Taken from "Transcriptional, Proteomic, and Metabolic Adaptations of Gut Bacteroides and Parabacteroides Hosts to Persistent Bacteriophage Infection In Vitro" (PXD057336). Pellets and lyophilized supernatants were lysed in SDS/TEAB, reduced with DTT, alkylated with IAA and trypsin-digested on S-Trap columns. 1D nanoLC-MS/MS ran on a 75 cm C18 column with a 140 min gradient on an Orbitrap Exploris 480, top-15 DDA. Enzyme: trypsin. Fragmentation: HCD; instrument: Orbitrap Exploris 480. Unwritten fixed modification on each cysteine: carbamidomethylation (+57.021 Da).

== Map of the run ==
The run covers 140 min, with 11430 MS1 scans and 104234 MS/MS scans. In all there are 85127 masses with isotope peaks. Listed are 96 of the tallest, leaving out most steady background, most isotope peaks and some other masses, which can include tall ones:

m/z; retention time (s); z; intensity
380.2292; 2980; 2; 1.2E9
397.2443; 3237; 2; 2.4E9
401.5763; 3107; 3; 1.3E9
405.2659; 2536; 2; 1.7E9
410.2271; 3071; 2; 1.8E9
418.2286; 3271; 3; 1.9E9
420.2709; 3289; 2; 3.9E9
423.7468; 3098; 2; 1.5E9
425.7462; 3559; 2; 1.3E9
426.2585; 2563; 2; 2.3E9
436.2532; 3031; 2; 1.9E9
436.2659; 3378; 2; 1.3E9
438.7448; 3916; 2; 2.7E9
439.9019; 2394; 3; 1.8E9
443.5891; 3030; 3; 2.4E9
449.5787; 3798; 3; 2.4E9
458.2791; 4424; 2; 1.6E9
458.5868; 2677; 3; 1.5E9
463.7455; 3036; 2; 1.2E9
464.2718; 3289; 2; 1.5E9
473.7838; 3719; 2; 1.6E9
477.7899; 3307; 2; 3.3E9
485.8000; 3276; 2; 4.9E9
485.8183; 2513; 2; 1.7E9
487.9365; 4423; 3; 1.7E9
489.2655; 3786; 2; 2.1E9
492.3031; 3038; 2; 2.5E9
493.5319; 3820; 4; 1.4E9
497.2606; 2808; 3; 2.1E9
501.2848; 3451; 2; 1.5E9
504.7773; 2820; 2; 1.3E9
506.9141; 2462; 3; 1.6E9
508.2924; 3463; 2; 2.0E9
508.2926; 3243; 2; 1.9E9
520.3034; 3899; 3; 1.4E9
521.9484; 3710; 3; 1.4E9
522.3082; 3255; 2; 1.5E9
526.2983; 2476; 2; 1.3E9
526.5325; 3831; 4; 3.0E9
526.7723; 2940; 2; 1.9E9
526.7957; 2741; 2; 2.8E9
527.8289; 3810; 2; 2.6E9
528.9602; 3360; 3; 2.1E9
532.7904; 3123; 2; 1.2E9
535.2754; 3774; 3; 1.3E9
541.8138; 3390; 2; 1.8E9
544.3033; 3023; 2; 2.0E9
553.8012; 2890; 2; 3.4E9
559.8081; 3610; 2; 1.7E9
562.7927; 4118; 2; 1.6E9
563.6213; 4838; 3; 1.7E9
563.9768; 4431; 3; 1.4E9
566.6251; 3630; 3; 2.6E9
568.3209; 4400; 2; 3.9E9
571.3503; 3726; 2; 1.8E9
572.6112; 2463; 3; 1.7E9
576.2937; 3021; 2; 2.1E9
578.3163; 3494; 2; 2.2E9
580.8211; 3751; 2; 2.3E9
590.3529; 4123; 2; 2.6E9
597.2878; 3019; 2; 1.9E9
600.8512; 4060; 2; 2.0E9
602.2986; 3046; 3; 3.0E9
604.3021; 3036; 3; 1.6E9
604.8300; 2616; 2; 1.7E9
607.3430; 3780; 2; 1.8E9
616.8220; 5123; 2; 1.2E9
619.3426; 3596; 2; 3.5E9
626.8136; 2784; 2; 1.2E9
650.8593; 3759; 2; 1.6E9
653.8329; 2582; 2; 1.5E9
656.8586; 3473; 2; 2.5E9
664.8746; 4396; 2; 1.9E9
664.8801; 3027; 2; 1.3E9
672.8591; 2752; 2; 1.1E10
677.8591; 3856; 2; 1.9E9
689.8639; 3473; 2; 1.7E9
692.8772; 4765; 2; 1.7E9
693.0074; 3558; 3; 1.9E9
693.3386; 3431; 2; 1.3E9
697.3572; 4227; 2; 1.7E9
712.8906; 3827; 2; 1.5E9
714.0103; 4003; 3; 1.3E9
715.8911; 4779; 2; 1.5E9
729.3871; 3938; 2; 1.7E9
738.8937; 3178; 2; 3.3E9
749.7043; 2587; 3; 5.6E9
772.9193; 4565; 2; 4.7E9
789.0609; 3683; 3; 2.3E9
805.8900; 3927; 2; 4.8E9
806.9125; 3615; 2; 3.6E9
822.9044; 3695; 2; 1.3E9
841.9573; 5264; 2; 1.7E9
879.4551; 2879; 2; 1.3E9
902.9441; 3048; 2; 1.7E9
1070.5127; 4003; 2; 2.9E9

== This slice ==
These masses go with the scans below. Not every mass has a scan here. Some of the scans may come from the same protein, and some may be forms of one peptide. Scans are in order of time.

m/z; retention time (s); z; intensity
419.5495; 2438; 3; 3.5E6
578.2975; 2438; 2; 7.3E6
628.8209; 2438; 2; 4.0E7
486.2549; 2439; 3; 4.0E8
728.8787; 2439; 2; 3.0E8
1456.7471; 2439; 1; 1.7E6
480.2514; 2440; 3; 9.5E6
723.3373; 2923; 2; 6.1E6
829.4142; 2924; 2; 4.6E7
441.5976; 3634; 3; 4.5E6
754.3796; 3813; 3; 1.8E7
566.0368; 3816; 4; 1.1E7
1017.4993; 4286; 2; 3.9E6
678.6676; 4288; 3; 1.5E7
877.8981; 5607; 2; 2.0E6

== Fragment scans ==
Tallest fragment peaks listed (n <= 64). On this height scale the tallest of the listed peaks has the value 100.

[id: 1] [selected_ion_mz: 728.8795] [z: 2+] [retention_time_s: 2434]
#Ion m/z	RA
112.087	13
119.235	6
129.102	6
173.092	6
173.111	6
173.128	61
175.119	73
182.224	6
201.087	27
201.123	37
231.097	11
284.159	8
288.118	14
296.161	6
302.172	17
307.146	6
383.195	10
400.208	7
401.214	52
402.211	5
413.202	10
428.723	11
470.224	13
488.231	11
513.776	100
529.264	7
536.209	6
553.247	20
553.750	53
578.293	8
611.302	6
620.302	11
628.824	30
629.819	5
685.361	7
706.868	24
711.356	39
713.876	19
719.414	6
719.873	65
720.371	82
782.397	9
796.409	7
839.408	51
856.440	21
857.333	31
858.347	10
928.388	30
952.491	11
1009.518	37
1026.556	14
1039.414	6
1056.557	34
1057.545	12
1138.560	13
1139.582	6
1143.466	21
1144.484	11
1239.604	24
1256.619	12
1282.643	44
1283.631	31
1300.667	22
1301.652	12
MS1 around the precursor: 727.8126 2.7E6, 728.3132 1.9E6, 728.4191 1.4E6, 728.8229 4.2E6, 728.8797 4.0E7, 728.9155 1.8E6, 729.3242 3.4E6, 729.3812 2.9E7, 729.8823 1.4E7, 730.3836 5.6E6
Assignments: y10++ 513.776; p-NH3++ 720.371; y1 175.119; p-H2O++ 719.873; a2 173.128; y3 401.214; y8-NH3 839.408; b13 1282.643; b8-H2O 711.356; b2 201.123; y10-NH3 1009.518; b11 1056.557; y12++ 628.824; y12-NH3 1239.604; y8 856.440; b3 302.172; y10 1026.556; int. TEG 288.118; b5-H2O 470.224; immonium R-NH3 112.087; y11-NH3 1138.560; y12 1256.619; y12-NH3++ 620.302; y8++ 428.723; int. TE 231.097; y9-NH3 952.491; b5 488.231; b4-H2O 413.202; y7-NH3 782.397; b3-H2O 284.159; y11++ 578.293; y7++ 400.208; y13++ 685.361
Peptide matches:
1. SITEGLGAGNRPER	0.99
Protein: Cell division protein FtsZ (ftsZ, A0A412YLW5, Bacteroides intestinalis)
Probable co-eluting peptide: EALSQAGTYNDCK, charge 2, m/z 728.82; its peaks: b2 201.087; y2 307.146; b5 529.264; y4 536.209; y8 928.388; y10 1143.466

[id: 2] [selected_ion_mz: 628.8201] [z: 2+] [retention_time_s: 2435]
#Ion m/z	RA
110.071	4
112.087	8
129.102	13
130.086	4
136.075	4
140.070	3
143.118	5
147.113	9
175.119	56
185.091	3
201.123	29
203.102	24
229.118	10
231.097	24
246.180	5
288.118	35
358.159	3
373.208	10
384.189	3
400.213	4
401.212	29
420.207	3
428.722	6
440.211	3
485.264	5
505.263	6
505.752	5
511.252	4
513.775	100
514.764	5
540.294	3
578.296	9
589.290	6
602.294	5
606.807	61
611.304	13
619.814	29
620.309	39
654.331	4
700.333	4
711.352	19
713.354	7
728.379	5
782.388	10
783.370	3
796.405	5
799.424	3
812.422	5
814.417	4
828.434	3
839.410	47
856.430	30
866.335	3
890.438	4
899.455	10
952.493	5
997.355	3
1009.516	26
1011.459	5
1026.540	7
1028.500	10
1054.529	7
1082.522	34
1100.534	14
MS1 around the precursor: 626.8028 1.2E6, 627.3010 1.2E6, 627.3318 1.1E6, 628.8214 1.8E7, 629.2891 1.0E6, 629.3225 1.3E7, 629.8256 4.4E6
Compared with scan 1, the neutral mass is about 200.12 Da lighter. The two peak together, so the shorter may have broken off the longer in the ion source. The peaks in common include that scan's y1, y3, y7++, y10, y10++ and y11++. Moved by the same mass: scan 1's b5 to 288.118 (b3 here), b11 to 856.430 (b9 here), b13 to 1082.522 (b11 here).
Assignments: y10++ 513.775; y1 175.119; p-NH3++ 620.309; b3 288.118; b11 1082.522; b9 856.430; y3 401.212; p-H2O++ 619.814; y10-NH3 1009.516; b2 231.097; a2 203.102; y6-NH3 711.352; y7-NH3 782.388; y11++ 578.296; immonium R-NH3 112.087; y10 1026.540; a11 1054.529; y10-NH3++ 505.263; y9-NH3 952.493; y6 728.379; y9++ 485.264; y7++ 400.213; y5-NH3 654.331; b6-H2O 511.252; b5-H2O 440.211; a9 828.434; y3-NH3 384.189; b9-NH3++ 420.207; y4-NH3 540.294
Peptide matches:
1. TEGLGAGNRPER	0.99
Protein: Cell division protein FtsZ (ftsZ, A0A412YLW5, Bacteroides intestinalis)

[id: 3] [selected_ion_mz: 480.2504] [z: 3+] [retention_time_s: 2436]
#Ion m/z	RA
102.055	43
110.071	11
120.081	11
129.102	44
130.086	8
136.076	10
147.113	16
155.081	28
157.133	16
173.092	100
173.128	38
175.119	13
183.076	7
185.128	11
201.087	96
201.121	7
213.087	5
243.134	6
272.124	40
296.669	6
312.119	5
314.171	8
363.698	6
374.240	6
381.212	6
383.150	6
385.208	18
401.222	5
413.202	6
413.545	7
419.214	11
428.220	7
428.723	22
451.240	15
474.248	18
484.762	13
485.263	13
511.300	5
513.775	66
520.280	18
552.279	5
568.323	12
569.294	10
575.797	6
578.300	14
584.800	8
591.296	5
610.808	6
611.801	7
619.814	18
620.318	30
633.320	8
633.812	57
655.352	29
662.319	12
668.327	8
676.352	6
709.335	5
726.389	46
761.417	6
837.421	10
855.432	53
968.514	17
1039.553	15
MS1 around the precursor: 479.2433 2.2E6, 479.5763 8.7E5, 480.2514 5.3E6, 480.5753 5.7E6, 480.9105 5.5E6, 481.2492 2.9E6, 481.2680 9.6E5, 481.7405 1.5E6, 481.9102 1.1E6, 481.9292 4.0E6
Relative to scan 1, this peptide measures about 18.02 Da lighter. Recurring here: scan 1's b2, y1, y8++, y10++ and y11++. Shifted by that mass, divided by the ion's charge: scan 1's y12++ to 619.814, y13++ to 676.352.
Assignments: y10++ 513.775; immonium E 102.055; a2 173.128; y8++ 428.723; y12++ 619.814; a4 385.208; p-H2O+++ 474.248; y13+++ 451.240; y11++ 578.300; y9++ 485.263; y1 175.119; y11-H2O++ 569.294; b2 201.121; y12+++ 413.545; y13++ 676.352; b4 413.202; y12-H2O++ 610.808
Peptide matches:
1. SIT(-18.01)EGLGAGNRPER	0.60
2. SITE(-18.01)GLGAGNRPER	0.25
Protein: Cell division protein FtsZ (ftsZ, A0A412YLW5, Bacteroides intestinalis)

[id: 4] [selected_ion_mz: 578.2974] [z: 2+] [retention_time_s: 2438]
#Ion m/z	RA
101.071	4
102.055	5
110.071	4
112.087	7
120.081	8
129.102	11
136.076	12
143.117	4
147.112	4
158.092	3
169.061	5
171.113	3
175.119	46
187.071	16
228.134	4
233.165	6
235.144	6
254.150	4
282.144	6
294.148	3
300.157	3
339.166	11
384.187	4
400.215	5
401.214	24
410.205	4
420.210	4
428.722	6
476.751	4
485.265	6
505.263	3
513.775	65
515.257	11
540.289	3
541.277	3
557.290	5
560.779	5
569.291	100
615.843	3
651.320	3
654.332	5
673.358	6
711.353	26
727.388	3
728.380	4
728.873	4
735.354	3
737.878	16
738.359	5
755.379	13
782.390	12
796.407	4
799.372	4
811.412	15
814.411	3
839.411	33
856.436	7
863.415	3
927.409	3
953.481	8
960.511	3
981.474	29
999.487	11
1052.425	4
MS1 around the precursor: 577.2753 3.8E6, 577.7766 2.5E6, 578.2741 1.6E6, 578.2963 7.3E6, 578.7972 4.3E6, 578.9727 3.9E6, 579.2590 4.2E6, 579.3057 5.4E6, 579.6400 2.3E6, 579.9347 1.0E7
Relative to scan 2, the neutral mass is about 101.05 Da lighter. The two peak together, so the shorter may have broken off the longer in the ion source. Recurring here: that scan's y1, y3, y6, y7++, y9++ and y10++. Moved by the same mass: scan 2's b3 to 187.071 (b2 here), b9 to 755.379 (b8 here), b11 to 981.474 (b10 here).
Assignments: p-H2O++ 569.291; y10++ 513.775; y1 175.119; y8-NH3 839.411; b10 981.474; y6-NH3 711.353; y3 401.214; b2 187.071; b8 755.379; y7-NH3 782.390; b4-H2O 339.166; a10 953.481; immonium R-NH3 112.087; y8 856.436; b3-H2O 282.144; y9++ 485.265; y8++ 428.722; b2-H2O 169.061; y5-NH3 654.332; b8-NH3 738.359; a1 102.055; y7++ 400.215; y8-NH3++ 420.210; y6 728.380; y9-NH3++ 476.751; b5-H2O 410.205; int. GLG 228.134; y3-NH3 384.187; int. GL-CO 143.117; y4-NH3 540.289; int. GL 171.113; y10-NH3++ 505.263; b3 300.157; a8 727.388; y1-NH3 158.092
Peptide matches:
1. EGLGAGNRPER	0.99
Protein: Cell division protein FtsZ (ftsZ, A0A412YLW5, Bacteroides intestinalis)

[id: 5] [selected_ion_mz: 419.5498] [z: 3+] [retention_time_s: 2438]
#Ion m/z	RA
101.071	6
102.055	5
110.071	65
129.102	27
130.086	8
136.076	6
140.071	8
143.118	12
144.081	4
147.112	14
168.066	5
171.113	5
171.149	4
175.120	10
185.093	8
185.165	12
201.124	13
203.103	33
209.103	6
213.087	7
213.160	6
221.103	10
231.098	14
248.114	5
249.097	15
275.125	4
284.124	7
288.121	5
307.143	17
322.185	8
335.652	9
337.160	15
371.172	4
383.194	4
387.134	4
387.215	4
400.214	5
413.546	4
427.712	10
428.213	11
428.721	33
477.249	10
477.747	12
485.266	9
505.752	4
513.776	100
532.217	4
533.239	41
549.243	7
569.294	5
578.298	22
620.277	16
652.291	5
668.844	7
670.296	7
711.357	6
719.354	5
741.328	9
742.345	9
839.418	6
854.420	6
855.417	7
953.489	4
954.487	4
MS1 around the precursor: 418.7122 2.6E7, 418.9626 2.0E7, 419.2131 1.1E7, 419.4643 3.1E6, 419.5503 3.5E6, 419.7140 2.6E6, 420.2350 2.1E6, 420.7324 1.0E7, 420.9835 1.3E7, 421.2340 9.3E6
The same neutral mass as scan 2, in a different charge state and at about the same time. Recurring here: that scan's b2, b3, y1, y7++, y9++, y10++ and y11++.
Assignments: y10++ 513.776; a2 203.103; b9++ 428.721; y11++ 578.298; b2 231.098; b10++ M+1 477.747; b10++ 477.249; y1 175.120; y9++ 485.266; b2-H2O 213.087; y8-NH3 839.418; y6-NH3 711.357; y7++ 400.214; b3 288.121; immonium E 102.055; y11-H2O++ 569.294; b10 M+1 954.487; p-H2O+++ 413.546; b4-H2O 383.194; b10 953.489
Peptide matches:
1. TEGLGAGNRPER	0.99
Protein: Cell division protein FtsZ (ftsZ, A0A412YLW5, Bacteroides intestinalis)

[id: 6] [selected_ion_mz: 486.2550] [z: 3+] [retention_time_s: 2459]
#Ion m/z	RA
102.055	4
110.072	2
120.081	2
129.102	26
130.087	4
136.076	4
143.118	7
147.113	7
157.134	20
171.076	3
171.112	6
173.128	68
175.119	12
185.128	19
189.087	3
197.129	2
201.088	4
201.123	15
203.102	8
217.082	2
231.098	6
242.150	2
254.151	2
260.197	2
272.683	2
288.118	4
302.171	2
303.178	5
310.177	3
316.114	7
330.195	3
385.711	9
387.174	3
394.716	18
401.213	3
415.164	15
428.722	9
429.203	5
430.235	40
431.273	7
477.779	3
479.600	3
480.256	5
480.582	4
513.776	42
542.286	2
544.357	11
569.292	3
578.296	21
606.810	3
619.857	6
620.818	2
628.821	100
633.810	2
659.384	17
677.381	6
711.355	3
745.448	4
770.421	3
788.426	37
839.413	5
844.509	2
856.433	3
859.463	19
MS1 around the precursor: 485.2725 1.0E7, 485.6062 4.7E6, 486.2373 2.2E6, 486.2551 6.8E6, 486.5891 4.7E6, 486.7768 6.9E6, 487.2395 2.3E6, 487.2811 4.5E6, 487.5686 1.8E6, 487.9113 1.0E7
Same neutral mass as scan 1, at another charge and at about the same time. The peaks in common include scan 1's b3, y1, y3, y8, y8++, y10++, y11++ and y12++.
Assignments: y12++ 628.821; a2 173.128; y10++ 513.776; y11++ 578.296; b2 201.123; y1 175.119; y8++ 428.722; int. TE-CO 203.102; int. GL-CO 143.118; int. TE 231.098; int. GL 171.112; y8-NH3 839.413; p-H2O+++ 480.256; immonium E 102.055; int. TEG 288.118; p-NH3+++ 480.582; y11-H2O++ 569.292; y3 401.213; y8 856.433; b3 302.171; int. LGA 242.150
Peptide matches:
1. SITEGLGAGNRPER	0.90
Protein: Cell division protein FtsZ (ftsZ, A0A412YLW5, Bacteroides intestinalis)

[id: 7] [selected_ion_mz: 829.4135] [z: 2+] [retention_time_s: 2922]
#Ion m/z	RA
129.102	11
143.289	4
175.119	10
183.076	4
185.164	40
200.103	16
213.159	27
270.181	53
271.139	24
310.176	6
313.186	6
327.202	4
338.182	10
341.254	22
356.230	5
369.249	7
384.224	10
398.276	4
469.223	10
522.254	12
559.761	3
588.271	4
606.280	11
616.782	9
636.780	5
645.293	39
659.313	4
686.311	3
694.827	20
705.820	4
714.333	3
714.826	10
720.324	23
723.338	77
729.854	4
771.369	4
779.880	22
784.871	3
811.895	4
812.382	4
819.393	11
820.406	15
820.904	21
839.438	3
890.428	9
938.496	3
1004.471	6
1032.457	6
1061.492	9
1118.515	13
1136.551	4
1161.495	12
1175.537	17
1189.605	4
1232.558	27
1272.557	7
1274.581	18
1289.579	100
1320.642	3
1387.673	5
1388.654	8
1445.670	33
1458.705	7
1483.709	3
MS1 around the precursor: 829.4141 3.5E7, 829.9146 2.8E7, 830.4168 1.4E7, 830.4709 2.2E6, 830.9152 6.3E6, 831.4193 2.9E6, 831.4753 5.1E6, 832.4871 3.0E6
Assignments: y13 1289.579; y15++ 723.338; b3 270.181; a2 185.164; y13++ 645.293; y15 1445.670; y12 1232.558; b2 213.159; y5 720.324; a4 341.254; y16++ 779.880; p-NH3++ 820.904; y14++ 694.827; y11 1175.537; p-H2O++ 820.406; y10 1118.515; y4 606.280; y6 819.393; y15-NH3++ 714.826; y1 175.119; y3 469.223; y2 338.182; y9 1061.492; y7 890.428; y12++ 616.782; y14 1388.654; b4 369.249; y13-NH3 1272.557; y8 1004.471; y13-NH3++ 636.780; y11++ 588.271; b14 1189.605; y16-NH3++ 771.369; int. IGVG 327.202; b11 839.438; b15 1320.642; b12 938.496; y10++ 559.761; y14-NH3++ 686.311; b16 1483.709
Peptide matches:
1. VIGVGGGGGNAVNHMYR	0.99
Protein: Cell division protein FtsZ (ftsZ, A0A412YLW5, Bacteroides intestinalis)
Probable co-eluting peptide: AQAIIENCVHPDYK, charge 2, m/z 829.40; its peaks: b2 200.103; b3 271.139; y2 310.176; b4 384.224; y4 522.254; y5 659.313; y8 1032.457; b10 1136.551; y9 1161.495; y10 1274.581; y11 1387.673; y12 1458.705

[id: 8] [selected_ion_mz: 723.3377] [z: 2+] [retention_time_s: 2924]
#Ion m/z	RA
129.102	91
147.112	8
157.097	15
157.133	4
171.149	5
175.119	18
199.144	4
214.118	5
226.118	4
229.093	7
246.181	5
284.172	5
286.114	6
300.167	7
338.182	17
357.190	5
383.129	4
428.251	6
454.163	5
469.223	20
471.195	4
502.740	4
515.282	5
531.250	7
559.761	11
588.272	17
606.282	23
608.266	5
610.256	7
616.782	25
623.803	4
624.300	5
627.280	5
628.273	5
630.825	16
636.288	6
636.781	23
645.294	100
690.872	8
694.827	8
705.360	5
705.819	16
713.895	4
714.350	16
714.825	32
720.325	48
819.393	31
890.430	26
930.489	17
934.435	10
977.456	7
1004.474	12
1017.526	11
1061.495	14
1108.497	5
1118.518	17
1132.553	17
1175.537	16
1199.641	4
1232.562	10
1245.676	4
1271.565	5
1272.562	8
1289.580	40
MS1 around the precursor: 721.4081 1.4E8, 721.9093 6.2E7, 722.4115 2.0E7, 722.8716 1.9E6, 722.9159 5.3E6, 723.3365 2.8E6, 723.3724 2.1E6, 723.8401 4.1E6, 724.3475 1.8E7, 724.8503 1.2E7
Compared with scan 7, the neutral mass is about 212.15 Da lighter. The two peak together, so the shorter may have broken off the longer in the ion source. Recurring here: scan 7's y10++, y11, y11++, y12, y12++, y13, y13++ and y14++. Moved by the same mass: scan 7's b4 to 157.097 (b2 here), b11 to 627.280 (b9 here), b14 to 977.456 (b12 here), b15 to 1108.497 (b13 here), b16 to 1271.565 (b14 here).
Assignments: y13++ 645.294; a2 129.102; y5 720.325; y13 1289.580; p-NH3++ 714.825; y6 819.393; y7 890.430; y12++ 616.782; y13-NH3++ 636.781; y4 606.282; y3 469.223; y1 175.119; y10 1118.518; y2 338.182; y11++ 588.272; y11 1175.537; b2 157.097; y9 1061.495; y8 1004.474; y10++ 559.761; y12 1232.562; y13-NH3 1272.562; y14++ 694.827; int. GGN 229.093; y9++ 531.250; b12 977.456; b9-NH3 610.256; int. GGGN 286.114; b14++ 636.288; b3 214.118; b9 627.280; b13 1108.497; b14 1271.565; y12-NH3++ 608.266; y8++ 502.740
Peptide matches:
1. GVGGGGGNAVNHMYR	0.99
Protein: Cell division protein FtsZ (ftsZ, A0A412YLW5, Bacteroides intestinalis)

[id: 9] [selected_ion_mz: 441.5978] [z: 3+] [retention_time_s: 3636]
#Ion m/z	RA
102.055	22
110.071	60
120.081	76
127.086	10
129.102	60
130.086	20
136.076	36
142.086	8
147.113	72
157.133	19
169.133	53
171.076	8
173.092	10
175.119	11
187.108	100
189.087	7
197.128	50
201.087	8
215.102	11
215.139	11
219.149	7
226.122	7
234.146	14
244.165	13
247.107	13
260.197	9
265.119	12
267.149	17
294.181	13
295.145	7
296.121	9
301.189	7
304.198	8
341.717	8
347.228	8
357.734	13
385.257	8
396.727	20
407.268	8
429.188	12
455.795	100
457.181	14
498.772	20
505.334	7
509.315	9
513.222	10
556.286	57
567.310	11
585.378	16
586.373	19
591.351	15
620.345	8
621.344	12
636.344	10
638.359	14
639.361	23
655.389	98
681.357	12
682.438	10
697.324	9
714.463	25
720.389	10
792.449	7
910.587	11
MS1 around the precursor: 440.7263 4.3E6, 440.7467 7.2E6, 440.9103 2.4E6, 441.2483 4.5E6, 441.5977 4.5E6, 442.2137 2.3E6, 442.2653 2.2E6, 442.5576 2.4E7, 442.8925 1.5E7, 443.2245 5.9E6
Assignments: y8++ 455.795; y6 714.463; a1 102.055; y5 586.373; y6++ 357.734; y8 910.587; y1 175.119; b7-NH3 720.389; b3-H2O 296.121; y7++ 407.268; a2 189.087; y9++ 505.334
Peptide matches:
1. ESPVPVKLQLGR	0.99
Protein: Cell division protein FtsZ (ftsZ, A0A412YLW5, Bacteroides intestinalis)

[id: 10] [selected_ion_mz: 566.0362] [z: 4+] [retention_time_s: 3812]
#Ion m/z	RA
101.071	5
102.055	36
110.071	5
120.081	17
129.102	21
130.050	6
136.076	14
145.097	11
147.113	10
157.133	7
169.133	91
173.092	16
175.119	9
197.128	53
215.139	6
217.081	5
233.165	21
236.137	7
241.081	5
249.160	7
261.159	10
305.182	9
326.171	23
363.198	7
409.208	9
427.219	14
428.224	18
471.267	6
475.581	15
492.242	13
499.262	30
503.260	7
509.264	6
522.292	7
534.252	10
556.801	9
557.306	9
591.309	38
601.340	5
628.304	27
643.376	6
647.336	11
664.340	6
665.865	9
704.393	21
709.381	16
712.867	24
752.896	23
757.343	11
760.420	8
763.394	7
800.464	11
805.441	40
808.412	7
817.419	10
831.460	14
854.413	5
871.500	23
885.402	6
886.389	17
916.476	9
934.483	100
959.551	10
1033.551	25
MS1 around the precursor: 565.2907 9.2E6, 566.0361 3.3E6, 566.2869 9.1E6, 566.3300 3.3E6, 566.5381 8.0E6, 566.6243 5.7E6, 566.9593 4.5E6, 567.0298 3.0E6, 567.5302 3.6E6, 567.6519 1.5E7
Assignments: immonium E 102.055; b5 499.262; b6 628.304; y14++ 752.896; y1-H2O 129.102; b4 428.224; y13++ 709.381; y8 831.460; y6 647.336; b7 757.343; y9 959.551; y15++ 817.419; y1 147.113; y5 534.252; y3 305.182; y12++ 665.865; y7 760.420; y15-H2O++ 808.412; a5 471.267; y11++ 601.340
Peptide matches:
1. AREAAEESSEEIKALLNDGTK	0.99
Protein: Cell division protein FtsZ (ftsZ, A0A412YLW5, Bacteroides intestinalis)

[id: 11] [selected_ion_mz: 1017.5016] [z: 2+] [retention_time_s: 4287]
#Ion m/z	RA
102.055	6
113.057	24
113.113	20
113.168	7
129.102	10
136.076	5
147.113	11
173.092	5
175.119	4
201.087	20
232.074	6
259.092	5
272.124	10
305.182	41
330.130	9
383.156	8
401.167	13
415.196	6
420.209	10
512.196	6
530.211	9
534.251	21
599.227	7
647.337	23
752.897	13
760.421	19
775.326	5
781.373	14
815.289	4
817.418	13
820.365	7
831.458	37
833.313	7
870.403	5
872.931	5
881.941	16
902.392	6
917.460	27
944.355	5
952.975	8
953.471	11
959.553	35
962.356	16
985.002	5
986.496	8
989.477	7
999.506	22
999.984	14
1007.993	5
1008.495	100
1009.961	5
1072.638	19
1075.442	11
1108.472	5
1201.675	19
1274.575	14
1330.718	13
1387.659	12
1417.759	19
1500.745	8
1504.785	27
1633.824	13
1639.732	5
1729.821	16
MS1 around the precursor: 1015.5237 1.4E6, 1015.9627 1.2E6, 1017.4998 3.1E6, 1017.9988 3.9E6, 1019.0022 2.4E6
Against scan 10, this peptide measures about 227.13 Da lighter. Recurring here: that scan's y3, y5, y6, y7, y8, y9, y14++ and y15++. Shifted by that mass: scan 10's b6 to 401.167 (b4 here), b7 to 530.211 (b5 here).
Assignments: p-H2O++ 1008.495; y3 305.182; y8 831.458; y9 959.553; y17++ 917.460; y14 1504.785; y6 647.337; y5 534.251; b2 201.087; y11 1201.675; y10 1072.638; y7 760.421; y13 1417.759; b9 962.356; b16 1729.821; y16++ 881.941; b12 1274.575; y14++ 752.897; y15++ 817.418; y15 1633.824; y12 1330.718; b4 401.167; b13 1387.659; y1 147.113; b10 1075.442; y18++ M+1 953.471; b3 272.124; y1-H2O 129.102; y4 420.209; b5 530.211; int. AEE 330.130; b4-H2O 383.156; y18++ 952.975; b14 1500.745; b6-H2O 599.227; b8 833.313; b5-H2O 512.196; a1 102.055; int. EE 259.092; a2 173.092; b9-H2O 944.355; y16-H2O++ 872.931
Peptide matches:
1. EAAEESSEEIKALLNDGTK	0.99
Protein: Cell division protein FtsZ (ftsZ, A0A412YLW5, Bacteroides intestinalis)

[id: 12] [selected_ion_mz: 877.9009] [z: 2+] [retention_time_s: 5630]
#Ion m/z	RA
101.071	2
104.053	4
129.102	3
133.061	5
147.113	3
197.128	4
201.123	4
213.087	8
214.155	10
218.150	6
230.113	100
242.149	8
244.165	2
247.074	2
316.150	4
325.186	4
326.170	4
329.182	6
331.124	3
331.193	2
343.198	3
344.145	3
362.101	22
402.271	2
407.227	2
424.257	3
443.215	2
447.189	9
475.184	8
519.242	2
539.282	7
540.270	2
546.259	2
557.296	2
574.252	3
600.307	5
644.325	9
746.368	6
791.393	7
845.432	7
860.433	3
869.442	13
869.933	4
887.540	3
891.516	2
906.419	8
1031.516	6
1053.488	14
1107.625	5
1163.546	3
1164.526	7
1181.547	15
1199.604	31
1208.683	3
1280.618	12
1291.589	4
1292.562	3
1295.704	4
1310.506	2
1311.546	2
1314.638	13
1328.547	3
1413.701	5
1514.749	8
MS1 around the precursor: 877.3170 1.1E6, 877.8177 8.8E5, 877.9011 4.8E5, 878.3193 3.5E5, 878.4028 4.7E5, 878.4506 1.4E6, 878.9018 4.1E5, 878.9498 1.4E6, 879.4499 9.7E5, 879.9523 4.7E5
Assignments: b3 362.101; y10 1181.547; y9 1053.488; y11 1280.618; a4 447.189; y6 644.325; y8 906.419; b4 475.184; y7 791.393; y10-NH3 1164.526; immonium M 104.053; y1 147.113; y1-H2O 129.102; b5 574.252; int. DDI 344.145; int. DDIV 443.215; a5 546.259; b2 247.074; immonium Q 101.071; y2 244.165
Peptide matches:
1. MDDIVQFDFPTDSPK	0.99
Protein: Cell division protein FtsZ (ftsZ, A0A412YLW5, Bacteroides intestinalis)
Probable co-eluting peptide: QLTVDPAWVNLADDAK, charge 2, m/z 878.45; its peaks: y2 218.150; b2 242.149; b3 343.198; y5 519.242; b5 557.296; y7 746.368; y8 845.432; y9 1031.516; y11 1199.604; y12 1314.638; y13 1413.701; y14 1514.749

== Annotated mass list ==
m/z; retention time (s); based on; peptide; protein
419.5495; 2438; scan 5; TEGLGAGNRPER; ftsZ
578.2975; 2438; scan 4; EGLGAGNRPER; ftsZ
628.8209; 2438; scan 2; TEGLGAGNRPER; ftsZ
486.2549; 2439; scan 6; SITEGLGAGNRPER; ftsZ
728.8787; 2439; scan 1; SITEGLGAGNRPER; ftsZ
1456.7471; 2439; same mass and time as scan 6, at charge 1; SITEGLGAGNRPER; ftsZ
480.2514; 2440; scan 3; SIT(-18.01)EGLGAGNRPER (site uncertain); ftsZ
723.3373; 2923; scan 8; GVGGGGGNAVNHMYR; ftsZ
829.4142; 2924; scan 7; VIGVGGGGGNAVNHMYR; ftsZ
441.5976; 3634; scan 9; ESPVPVKLQLGR; ftsZ
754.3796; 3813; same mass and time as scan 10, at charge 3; AREAAEESSEEIKALLNDGTK; ftsZ
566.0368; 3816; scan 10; AREAAEESSEEIKALLNDGTK; ftsZ
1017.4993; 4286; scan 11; EAAEESSEEIKALLNDGTK; ftsZ
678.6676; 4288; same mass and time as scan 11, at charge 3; EAAEESSEEIKALLNDGTK; ftsZ
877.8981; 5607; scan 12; MDDIVQFDFPTDSPK; ftsZ

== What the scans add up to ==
- Scans 1, 2, 3, 4, 5, 6, 7, 8, 9, 10, 11 and 12: 9 peptides of Cell division protein FtsZ (ftsZ, A0A412YLW5, Bacteroides intestinalis). These scans cover residues 1-15, 19-35 and 55-101 of its 439 residues.